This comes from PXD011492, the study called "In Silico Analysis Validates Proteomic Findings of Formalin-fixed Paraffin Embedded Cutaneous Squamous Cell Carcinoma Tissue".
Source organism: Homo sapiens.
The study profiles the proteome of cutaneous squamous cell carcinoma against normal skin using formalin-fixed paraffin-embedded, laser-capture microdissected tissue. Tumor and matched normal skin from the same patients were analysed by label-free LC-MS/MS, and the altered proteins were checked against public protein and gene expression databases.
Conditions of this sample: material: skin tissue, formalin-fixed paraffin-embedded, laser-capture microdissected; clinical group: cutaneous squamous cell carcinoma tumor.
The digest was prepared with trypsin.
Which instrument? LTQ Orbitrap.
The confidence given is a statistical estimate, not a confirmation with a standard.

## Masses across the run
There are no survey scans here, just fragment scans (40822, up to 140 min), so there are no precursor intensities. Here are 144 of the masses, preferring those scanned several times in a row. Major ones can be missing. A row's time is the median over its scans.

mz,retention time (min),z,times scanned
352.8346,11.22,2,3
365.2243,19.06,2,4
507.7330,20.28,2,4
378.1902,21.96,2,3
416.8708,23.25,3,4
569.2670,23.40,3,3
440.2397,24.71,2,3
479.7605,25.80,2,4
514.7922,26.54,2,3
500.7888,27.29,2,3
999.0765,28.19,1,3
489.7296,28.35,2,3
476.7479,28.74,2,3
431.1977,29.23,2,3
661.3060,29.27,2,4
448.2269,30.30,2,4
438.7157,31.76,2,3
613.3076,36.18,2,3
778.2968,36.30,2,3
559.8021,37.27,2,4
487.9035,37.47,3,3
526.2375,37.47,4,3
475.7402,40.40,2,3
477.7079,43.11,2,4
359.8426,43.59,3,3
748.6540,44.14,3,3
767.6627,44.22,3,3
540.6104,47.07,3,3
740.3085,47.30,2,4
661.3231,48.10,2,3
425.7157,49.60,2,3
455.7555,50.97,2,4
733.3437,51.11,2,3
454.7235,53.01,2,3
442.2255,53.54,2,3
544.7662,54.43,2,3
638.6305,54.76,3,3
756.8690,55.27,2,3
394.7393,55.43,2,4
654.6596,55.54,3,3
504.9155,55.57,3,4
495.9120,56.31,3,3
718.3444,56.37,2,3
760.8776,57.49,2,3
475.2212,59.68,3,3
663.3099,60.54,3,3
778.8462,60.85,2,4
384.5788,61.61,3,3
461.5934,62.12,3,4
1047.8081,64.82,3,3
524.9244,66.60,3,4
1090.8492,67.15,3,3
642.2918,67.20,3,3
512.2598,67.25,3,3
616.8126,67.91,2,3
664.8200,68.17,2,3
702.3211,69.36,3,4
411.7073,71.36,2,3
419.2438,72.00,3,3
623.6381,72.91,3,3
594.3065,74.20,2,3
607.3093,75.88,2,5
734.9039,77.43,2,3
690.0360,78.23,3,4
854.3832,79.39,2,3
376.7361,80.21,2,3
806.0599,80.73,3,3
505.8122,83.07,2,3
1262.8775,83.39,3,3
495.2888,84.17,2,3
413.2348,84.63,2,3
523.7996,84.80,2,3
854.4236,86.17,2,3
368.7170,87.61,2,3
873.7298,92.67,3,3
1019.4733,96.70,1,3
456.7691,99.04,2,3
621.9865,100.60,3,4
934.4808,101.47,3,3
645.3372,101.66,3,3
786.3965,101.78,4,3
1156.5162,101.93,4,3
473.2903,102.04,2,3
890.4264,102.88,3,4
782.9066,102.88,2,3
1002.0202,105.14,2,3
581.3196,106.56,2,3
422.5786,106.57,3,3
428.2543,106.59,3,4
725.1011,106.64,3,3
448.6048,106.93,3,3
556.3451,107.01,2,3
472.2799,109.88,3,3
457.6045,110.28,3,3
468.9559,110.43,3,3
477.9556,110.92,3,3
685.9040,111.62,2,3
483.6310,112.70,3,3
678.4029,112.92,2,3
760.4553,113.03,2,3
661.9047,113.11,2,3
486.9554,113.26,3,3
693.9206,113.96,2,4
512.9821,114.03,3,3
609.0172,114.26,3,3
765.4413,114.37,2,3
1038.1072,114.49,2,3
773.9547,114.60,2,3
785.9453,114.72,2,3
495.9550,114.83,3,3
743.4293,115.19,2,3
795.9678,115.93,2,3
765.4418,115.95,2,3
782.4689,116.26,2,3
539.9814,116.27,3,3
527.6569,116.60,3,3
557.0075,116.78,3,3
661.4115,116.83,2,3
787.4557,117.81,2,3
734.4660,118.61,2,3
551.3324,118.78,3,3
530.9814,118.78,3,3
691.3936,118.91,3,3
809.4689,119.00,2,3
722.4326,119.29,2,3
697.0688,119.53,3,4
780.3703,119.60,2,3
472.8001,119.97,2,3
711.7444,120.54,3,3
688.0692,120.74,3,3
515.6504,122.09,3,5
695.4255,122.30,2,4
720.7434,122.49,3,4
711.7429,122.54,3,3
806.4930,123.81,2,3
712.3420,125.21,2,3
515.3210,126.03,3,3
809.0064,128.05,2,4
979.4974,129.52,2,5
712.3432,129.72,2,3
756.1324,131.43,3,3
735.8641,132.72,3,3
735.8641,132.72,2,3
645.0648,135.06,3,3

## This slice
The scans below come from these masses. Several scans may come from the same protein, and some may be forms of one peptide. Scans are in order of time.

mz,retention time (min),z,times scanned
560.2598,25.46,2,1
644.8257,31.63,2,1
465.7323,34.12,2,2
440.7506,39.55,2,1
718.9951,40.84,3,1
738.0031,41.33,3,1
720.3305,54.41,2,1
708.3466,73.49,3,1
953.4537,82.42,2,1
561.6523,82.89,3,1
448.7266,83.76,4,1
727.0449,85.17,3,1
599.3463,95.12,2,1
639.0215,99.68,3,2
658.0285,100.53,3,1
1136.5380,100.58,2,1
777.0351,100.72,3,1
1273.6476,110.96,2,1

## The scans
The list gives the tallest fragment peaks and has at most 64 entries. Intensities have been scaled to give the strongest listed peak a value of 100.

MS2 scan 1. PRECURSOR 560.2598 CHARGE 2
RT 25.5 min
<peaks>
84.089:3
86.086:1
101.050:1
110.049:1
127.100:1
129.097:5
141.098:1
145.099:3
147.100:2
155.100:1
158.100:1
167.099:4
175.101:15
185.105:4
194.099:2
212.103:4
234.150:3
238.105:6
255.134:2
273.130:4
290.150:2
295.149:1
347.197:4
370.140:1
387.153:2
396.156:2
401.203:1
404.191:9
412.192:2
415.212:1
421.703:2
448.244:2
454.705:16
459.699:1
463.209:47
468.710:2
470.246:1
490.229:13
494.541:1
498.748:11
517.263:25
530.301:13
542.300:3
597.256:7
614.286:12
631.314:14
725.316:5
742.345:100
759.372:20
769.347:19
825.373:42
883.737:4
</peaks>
Likeliest peptide: QTMQNLNDR - 99%
Source protein: Keratin, type I cytoskeletal 24 (KRT24, Q2M2I5) (or a close relative)
Peak identities: 290.150: y2; 404.191: y3; 517.263: y4; 631.314: y5; 759.372: y6; 614.286: y5-NH3; 742.345: y6-NH3; 212.103: b2-H2O

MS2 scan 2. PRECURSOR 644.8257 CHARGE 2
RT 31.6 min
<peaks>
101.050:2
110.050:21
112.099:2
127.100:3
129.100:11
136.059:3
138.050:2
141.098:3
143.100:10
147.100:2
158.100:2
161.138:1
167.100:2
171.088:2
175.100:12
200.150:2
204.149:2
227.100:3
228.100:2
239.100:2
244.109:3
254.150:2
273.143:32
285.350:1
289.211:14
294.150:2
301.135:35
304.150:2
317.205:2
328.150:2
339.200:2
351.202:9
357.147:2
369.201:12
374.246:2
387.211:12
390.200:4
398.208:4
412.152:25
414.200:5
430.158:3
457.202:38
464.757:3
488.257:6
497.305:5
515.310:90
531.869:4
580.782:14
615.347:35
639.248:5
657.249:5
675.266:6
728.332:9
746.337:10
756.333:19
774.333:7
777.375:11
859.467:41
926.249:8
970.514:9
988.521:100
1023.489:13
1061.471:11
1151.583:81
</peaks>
Likeliest peptide: HYEGSTVPEK(me)K - 35%; or something unlisted - 65%
Source protein: Haptoglobin (HP, P00738), if the peptide is right
Peak identities: 515.310: y4; 988.521: y9; 1151.583: y10; 675.266: b6; 774.333: b7; 129.100: y1-H2O; 497.305: y4-H2O; 970.514: y9-H2O; 746.337: a7; 227.100: int. PE

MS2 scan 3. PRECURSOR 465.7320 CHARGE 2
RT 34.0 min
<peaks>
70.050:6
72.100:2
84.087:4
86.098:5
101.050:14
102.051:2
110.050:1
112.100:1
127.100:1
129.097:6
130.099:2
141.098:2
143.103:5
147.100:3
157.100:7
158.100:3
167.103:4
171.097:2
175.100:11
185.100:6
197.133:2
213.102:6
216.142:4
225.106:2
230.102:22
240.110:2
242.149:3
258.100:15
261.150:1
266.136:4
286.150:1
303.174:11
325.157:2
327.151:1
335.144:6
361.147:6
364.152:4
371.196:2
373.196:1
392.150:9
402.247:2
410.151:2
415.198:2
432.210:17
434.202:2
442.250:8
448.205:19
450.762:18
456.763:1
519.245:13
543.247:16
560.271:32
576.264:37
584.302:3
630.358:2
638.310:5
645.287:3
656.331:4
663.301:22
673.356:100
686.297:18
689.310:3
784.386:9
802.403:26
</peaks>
Likeliest peptide: QLEEQQR - 70%; or QEEQLQR - 15%; or something unlisted - 15%
Source protein: Kinesin-like protein KIF7 (KIF7, Q2M1P5) (or a close relative), if the peptide is right
Peak identities (top candidate): 303.174: y2; 560.271: y4; 689.310: y5; 802.403: y6; 242.149: b2; 371.196: b3; 286.150: y2-NH3; 543.247: y4-NH3; 784.386: y6-H2O; 86.098: Imm-L/I

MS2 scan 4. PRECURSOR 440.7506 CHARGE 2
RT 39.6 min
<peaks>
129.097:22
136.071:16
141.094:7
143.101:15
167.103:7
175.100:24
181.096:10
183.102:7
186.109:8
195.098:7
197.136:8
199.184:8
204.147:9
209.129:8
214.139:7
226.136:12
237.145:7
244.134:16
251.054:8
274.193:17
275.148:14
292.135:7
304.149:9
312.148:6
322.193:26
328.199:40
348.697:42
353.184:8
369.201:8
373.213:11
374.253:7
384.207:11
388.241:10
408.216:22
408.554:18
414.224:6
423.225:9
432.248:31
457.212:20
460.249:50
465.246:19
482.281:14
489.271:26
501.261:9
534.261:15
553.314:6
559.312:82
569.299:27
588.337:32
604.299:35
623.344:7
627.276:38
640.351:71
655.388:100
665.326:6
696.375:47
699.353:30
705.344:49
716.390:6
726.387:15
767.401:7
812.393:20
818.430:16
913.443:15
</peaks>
Likeliest peptide: LAHVGEVR - 95%
Source protein: Serpin B9 (SERPINB9, P50453)
Peak identities: 274.193: y2; 460.249: y4; 559.312: y5; 696.375: y6; 348.697: y6^2; 767.401: y7; 384.207: y7^2; 322.193: b3; 432.248: precursor-NH3^2

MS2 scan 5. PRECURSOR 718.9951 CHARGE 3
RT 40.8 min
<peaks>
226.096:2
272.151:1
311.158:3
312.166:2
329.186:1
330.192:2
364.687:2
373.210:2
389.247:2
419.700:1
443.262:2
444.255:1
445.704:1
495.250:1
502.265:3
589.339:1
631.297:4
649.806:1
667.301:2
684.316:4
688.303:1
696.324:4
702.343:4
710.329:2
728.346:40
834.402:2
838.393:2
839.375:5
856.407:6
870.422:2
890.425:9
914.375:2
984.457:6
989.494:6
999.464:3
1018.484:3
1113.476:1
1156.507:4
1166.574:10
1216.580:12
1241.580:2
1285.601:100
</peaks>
Likeliest peptide: VSQGSKDPAEGDGAQPEETPR - 90%
Source protein: Neutral alpha-glucosidase AB (GANAB, Q14697)
Peak identities: 373.210: y3; 502.265: y4; 631.297: y5; 728.346: y6; 364.687: y6^2; 856.407: y7; 984.457: y9; 1156.507: y11; 702.343: b7; 870.422: b9; 999.464: b10; 710.329: y6-H2O; 838.393: y7-H2O; 839.375: y7-NH3; 419.700: y7-H2O^2; 684.316: b7-H2O

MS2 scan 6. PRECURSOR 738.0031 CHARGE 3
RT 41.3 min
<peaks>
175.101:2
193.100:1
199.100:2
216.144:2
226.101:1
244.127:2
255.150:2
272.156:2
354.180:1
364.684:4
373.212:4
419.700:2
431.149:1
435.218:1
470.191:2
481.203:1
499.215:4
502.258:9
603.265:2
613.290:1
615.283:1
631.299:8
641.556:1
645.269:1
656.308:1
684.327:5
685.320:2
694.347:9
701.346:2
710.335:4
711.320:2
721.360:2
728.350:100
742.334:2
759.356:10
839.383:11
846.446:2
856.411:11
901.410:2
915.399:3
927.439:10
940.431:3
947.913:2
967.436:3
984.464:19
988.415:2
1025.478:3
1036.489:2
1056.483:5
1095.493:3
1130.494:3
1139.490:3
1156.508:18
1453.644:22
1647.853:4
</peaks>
Likeliest peptide: (cam)-VSQGSKDPAEGDGAQPEETPR - 40%; or something unlisted - 60%
Source protein: Neutral alpha-glucosidase AB (GANAB, Q14697), if the peptide is right
Peak identities: 373.212: y3; 502.258: y4; 631.299: y5; 728.350: y6; 984.464: y9; 1156.508: y11; 1453.644: y14; 244.127: b2; 759.356: b7; 856.411: b8; 927.439: b9; 1056.483: b10; 613.290: y5-H2O; 710.335: y6-H2O; 711.320: y6-NH3; 967.436: y9-NH3; 1139.490: y11-NH3; 499.215: b5-NH3; 742.334: b7-NH3; 839.383: b8-NH3; 419.700: b8-H2O^2; 1095.493: b11-H2O

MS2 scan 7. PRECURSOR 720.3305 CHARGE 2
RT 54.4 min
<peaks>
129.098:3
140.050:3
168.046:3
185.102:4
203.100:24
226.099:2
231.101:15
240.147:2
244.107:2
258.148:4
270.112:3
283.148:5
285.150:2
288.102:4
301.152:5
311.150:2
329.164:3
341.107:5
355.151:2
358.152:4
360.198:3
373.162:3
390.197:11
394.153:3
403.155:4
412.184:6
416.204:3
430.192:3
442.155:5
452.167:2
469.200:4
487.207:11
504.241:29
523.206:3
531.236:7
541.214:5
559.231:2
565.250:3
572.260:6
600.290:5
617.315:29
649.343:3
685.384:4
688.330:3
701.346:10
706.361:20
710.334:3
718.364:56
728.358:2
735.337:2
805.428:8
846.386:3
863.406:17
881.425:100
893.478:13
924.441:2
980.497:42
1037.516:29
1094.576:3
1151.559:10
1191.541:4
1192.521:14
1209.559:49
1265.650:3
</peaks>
Likeliest peptide: TEGDGVYTLNNEK - 99%
Source protein: Haptoglobin (HP, P00738)
Peak identities: 390.197: y3; 504.241: y4; 617.315: y5; 718.364: y6; 881.425: y7; 980.497: y8; 1037.516: y9; 1209.559: y11; 231.101: b2; 559.231: b6; 258.148: y2-H2O; 373.162: y3-NH3; 487.207: y4-NH3; 600.290: y5-NH3; 701.346: y6-NH3; 863.406: y7-H2O; 1191.541: y11-H2O; 1192.521: y11-NH3; 270.112: b3-H2O; 442.155: b5-H2O; 541.214: b6-H2O; 203.100: a2; 531.236: a6

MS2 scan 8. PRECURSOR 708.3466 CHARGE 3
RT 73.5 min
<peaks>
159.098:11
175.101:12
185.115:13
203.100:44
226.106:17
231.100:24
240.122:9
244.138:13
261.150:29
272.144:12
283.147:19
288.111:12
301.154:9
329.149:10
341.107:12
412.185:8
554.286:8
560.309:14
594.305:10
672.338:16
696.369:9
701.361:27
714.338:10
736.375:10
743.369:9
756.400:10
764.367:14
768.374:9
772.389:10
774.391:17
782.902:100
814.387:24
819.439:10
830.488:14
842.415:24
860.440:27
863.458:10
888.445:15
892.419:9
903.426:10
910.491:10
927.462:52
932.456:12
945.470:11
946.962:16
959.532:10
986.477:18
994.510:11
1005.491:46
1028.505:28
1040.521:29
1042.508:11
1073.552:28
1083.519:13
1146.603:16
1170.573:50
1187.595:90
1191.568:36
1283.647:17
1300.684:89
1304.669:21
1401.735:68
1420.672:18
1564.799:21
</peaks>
Likeliest peptide: TEGDGVYTLNNEK(me)QWINK - 40%; or something unlisted - 60%
Source protein: Haptoglobin (HP, P00738), if the peptide is right
Peak identities: 261.150: y2; 560.309: y4; 830.488: y6; 959.532: y7; 1073.552: y8; 1187.595: y9; 594.305: y9^2; 1300.684: y10; 1401.735: y11; 701.361: y11^2; 1564.799: y12; 782.902: y12^2; 946.962: y16^2; 231.100: b2; 288.111: b3; 272.144: y4-NH3^2; 1170.573: y9-NH3; 1283.647: y10-NH3; 774.391: y12-NH3^2; 203.100: a2

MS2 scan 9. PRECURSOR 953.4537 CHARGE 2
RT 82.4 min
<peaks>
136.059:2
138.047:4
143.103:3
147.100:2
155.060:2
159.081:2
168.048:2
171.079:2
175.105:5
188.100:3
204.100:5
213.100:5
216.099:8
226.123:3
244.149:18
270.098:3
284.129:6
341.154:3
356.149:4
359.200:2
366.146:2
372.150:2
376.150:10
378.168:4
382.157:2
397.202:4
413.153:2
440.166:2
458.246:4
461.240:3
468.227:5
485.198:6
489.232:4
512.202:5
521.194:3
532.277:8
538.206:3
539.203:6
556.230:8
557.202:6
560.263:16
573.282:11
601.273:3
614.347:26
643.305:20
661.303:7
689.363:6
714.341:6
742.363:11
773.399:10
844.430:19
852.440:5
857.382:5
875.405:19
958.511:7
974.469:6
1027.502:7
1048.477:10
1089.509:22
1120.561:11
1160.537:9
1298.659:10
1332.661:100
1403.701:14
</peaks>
Likeliest peptide: NTGTEAPDYLATVDVDPK - 90%
Source protein: Methanethiol oxidase (SELENBP1, Q13228)
Peak identities: 359.200: y3; 573.282: y5; 773.399: y7; 844.430: y8; 1120.561: y10; 1332.661: y12; 1403.701: y13; 216.099: b2; 356.149: b4-H2O; 485.198: b5-H2O; 556.230: b6-H2O; 188.100: a2; 376.150: int. PDY; 489.232: int. PDYL

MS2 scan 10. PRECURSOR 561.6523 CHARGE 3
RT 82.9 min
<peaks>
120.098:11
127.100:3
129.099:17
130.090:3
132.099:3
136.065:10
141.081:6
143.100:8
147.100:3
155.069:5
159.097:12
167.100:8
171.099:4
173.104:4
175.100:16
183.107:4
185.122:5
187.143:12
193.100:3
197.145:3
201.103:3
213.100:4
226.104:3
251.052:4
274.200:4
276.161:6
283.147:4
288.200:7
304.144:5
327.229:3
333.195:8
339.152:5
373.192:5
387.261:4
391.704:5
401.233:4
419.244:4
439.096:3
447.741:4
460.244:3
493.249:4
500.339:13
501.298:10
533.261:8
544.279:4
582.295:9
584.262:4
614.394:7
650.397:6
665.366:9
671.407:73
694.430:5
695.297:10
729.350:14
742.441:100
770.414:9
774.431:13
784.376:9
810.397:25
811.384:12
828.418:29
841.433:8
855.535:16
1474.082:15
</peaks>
Likeliest peptide: (cam)-QATKDAGVIAGLNVLR - 35%; or something unlisted - 65%
Source protein: Heat shock 70 kDa protein 1A (HSPA1A, P0DMV8) (or a close relative), if the peptide is right
Peak identities: 288.200: y2; 614.394: y5; 671.407: y6; 742.441: y7; 855.535: y8; 729.350: b7; 828.418: b8; 584.262: b5-NH3; 810.397: b8-H2O; 811.384: b8-NH3

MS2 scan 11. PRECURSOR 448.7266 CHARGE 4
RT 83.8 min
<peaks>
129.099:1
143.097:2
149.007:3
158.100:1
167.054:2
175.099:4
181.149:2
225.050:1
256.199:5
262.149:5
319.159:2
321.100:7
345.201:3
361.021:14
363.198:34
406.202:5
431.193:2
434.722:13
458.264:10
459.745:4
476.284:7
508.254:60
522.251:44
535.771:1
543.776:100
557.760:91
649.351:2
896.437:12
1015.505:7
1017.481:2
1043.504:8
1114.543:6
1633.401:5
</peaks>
Likeliest peptide: no reliable match

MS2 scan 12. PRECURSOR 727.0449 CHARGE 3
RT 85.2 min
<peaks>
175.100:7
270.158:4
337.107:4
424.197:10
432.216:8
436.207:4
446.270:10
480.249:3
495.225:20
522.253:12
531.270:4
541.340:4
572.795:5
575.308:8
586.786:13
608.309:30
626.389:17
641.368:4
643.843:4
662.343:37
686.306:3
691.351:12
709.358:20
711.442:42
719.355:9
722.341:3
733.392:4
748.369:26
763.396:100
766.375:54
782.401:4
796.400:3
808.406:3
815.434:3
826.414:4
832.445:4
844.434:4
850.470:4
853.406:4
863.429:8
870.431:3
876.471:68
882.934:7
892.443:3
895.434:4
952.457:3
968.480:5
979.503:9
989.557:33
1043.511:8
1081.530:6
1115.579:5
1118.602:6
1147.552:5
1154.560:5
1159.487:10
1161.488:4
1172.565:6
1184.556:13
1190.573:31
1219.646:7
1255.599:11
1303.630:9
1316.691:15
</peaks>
Likeliest peptide: (cam)-ASAHAITGPPTELITSEVTAR - 45%; or ASAH(cam)AITGPPTELITSEVTAR - 25%; or something unlisted - 30%
Source protein: Collagen alpha-1(XIV) chain (COL14A1, Q05707), if the peptide is right
Peak identities (top candidate): 446.270: y4; 575.308: y5; 662.343: y6; 763.396: y7; 876.471: y8; 989.557: y9; 1118.602: y10; 1219.646: y11; 1316.691: y12; 424.197: b4; 495.225: b5; 608.309: b6; 709.358: b7; 766.375: b8; 863.429: b9; 432.216: b9^2; 531.270: b11^2; 1190.573: b12; 691.351: b7-H2O; 748.369: b8-H2O; 1043.511: b11-H2O; 1172.565: b12-H2O; 586.786: b12-H2O^2

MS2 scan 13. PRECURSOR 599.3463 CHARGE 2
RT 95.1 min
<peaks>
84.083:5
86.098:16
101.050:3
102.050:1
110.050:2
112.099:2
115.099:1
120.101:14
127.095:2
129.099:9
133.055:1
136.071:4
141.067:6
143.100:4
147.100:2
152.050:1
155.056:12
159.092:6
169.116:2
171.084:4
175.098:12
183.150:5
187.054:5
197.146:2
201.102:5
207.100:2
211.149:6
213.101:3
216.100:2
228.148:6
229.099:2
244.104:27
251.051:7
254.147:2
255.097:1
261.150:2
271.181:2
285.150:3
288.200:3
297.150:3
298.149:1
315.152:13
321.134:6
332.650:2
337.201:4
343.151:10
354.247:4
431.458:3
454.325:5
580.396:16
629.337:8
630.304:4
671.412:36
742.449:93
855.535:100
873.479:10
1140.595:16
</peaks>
Likeliest peptide: DAGVIAGLNVLR - 80%; or something unlisted - 20%
Source protein: Heat shock 70 kDa protein 1A (HSPA1A, P0DMV8) (or a close relative), if the peptide is right
Peak identities: 288.200: y2; 671.412: y6; 742.449: y7; 855.535: y8; 271.181: y2-NH3; 216.100: a3; 86.098: Imm-L/I

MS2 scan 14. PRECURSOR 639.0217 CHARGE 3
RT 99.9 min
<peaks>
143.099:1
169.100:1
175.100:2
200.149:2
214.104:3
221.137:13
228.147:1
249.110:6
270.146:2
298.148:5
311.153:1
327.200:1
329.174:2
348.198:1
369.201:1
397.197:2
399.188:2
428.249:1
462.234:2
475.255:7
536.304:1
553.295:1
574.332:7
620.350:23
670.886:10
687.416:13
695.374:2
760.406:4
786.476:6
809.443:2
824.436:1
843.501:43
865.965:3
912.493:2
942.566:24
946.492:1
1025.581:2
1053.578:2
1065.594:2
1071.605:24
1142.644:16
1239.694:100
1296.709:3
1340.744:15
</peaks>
Likeliest peptide: TFVNITPAEVGVLVGKDR - 99%
Source protein: Profilin-1 (PFN1, P07737)
Peak identities: 475.255: y4; 574.332: y5; 687.416: y6; 786.476: y7; 843.501: y8; 942.566: y9; 1071.605: y10; 536.304: y10^2; 1142.644: y11; 1239.694: y12; 620.350: y12^2; 1340.744: y13; 670.886: y13^2; 462.234: b4; 1053.578: y10-H2O; 327.200: int. VNI; 428.249: int. VNIT; 553.295: int. PAEVGV

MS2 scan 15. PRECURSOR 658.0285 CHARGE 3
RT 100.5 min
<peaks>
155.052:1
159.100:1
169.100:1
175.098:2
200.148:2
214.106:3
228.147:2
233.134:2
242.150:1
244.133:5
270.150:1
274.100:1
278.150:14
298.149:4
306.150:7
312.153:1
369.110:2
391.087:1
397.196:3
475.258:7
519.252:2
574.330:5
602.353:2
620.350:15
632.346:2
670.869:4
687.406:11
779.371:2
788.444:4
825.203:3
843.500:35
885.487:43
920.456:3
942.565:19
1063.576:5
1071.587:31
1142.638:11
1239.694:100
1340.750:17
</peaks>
Relative to scan 14, this peptide measures about 57.02 Da heavier. The peaks in common include scan 14's y6, y8, y9, y10, y11, y12, y12^2 and y13. Moved by the same mass: that scan's b4 to 519.252.
Likeliest peptide: (cam)-TFVNITPAEVGVLVGKDR - 65%; or something unlisted - 35%
Source protein: Profilin-1 (PFN1, P07737), if the peptide is right
Peak identities: 475.258: y4; 574.330: y5; 687.406: y6; 843.500: y8; 942.565: y9; 1071.587: y10; 1142.638: y11; 1239.694: y12; 620.350: y12^2; 1340.750: y13; 670.869: y13^2; 306.150: b2; 519.252: b4; 632.346: b5; 278.150: a2

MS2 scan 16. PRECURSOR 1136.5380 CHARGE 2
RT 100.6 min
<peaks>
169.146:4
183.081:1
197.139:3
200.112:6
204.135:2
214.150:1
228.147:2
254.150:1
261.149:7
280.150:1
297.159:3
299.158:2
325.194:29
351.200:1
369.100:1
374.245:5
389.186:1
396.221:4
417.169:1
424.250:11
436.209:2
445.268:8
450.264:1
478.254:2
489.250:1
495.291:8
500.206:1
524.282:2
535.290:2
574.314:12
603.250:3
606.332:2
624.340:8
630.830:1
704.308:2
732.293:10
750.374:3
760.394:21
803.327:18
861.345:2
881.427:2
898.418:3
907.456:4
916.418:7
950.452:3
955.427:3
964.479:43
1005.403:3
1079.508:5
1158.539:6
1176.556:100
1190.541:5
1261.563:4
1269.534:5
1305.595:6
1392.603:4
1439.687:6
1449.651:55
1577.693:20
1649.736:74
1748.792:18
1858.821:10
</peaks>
Likeliest peptide: AQPVQVAEGSEPDGFWEALGGK - 99%
Source protein: Gelsolin (GSN, P06396)
Peak identities: 204.135: y2; 261.149: y3; 374.245: y4; 445.268: y5; 574.314: y6; 760.394: y7; 907.456: y8; 964.479: y9; 1079.508: y10; 1176.556: y11; 1305.595: y12; 1449.651: y14; 1649.736: y16; 1748.792: y17; 297.159: b3; 396.221: b4; 524.282: b5; 1158.539: y11-H2O; 1858.821: y18-H2O; 606.332: b6-NH3; 950.452: b10-NH3; 424.250: int. PVQV; 495.291: int. PVQVA; 603.250: int. PDGFW; 732.293: int. PDGFWE

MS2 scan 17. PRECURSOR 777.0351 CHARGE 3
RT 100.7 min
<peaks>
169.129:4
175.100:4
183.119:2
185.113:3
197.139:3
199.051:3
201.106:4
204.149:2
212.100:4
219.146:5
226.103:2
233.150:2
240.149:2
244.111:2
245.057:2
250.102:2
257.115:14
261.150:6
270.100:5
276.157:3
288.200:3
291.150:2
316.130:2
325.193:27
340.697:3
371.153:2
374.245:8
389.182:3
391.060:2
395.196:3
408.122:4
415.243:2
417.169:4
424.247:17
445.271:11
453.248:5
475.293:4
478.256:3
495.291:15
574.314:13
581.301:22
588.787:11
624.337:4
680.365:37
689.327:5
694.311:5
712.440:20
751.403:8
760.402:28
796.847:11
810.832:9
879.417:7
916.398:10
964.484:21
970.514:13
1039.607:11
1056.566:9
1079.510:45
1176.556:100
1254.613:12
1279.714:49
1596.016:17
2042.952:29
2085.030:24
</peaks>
Relative to scan 16, this peptide measures about 57.02 Da heavier. Shared peaks include scan 16's y3, y4, y5, y6, y7, y9, y10 and y11. Shifted by that mass: that scan's b4 to 453.248, b5 to 581.301.
Likeliest peptide: (cam)-AQPVQVAEGSEPDGFWEALGGK - 75%; or something unlisted - 25%
Source protein: Gelsolin (GSN, P06396), if the peptide is right
Peak identities: 261.150: y3; 374.245: y4; 445.271: y5; 574.314: y6; 760.402: y7; 964.484: y9; 1079.510: y10; 1176.556: y11; 588.787: y11^2; 453.248: b4; 581.301: b5; 680.365: b6; 751.403: b7; 316.130: int. WE; 371.153: int. GSEP; 495.291: int. PVQVA

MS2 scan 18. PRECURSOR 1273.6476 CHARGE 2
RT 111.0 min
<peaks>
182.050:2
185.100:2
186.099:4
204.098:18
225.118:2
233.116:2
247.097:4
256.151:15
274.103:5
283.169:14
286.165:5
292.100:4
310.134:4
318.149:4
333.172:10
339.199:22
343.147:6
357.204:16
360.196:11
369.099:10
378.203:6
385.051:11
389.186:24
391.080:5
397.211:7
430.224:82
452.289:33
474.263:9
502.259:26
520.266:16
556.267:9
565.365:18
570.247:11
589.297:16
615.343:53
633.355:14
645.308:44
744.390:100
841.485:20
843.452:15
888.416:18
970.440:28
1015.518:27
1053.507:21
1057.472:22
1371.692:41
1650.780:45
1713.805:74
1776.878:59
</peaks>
Likeliest peptide: YTIAALLSPYSYSTTAVVTNPK(cam)E - 25%; or YTIAALLSPYSYSTTAVVTNPKE(cam) - 15%; or something unlisted - 60%
Source protein: Transthyretin (TTR, P02766), if the peptide is right
Peak identities (top candidate): 333.172: y2; 430.224: y3; 645.308: y5; 744.390: y6; 843.452: y7; 1015.518: y9; 1713.805: y15; 378.203: b3; 520.266: b5; 633.355: b6; 360.196: b3-H2O; 502.259: b5-H2O; 615.343: b6-H2O

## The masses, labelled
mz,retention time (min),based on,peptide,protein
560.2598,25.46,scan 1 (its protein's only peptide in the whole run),QTMQNLNDR,KRT24 (or a close relative) (rests on one peptide)
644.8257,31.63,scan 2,HYEGSTVPEK(me)K (only a guess),"HP, if the peptide is right"
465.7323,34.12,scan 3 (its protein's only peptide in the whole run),QLEEQQR (uncertain),"KIF7 (or a close relative), if the peptide is right (rests on one peptide)"
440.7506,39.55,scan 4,LAHVGEVR,SERPINB9
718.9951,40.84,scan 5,VSQGSKDPAEGDGAQPEETPR,GANAB
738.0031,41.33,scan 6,(cam)-VSQGSKDPAEGDGAQPEETPR (only a guess),"GANAB, if the peptide is right"
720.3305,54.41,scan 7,TEGDGVYTLNNEK,HP
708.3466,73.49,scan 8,TEGDGVYTLNNEK(me)QWINK (only a guess),"HP, if the peptide is right"
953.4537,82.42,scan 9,NTGTEAPDYLATVDVDPK,SELENBP1
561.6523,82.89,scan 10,(cam)-QATKDAGVIAGLNVLR (only a guess),"HSPA1A (or a close relative), if the peptide is right"
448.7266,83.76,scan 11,unassigned,-
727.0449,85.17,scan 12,(cam)-ASAHAITGPPTELITSEVTAR (only a guess),"COL14A1, if the peptide is right"
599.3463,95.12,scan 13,DAGVIAGLNVLR (uncertain),"HSPA1A (or a close relative), if the peptide is right"
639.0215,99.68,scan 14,TFVNITPAEVGVLVGKDR,PFN1
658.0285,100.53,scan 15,(cam)-TFVNITPAEVGVLVGKDR (uncertain),"PFN1, if the peptide is right"
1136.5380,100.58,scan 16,AQPVQVAEGSEPDGFWEALGGK,GSN
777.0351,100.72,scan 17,(cam)-AQPVQVAEGSEPDGFWEALGGK (uncertain),"GSN, if the peptide is right"
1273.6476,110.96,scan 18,YTIAALLSPYSYSTTAVVTNPK(cam)E (only a guess),"TTR, if the peptide is right"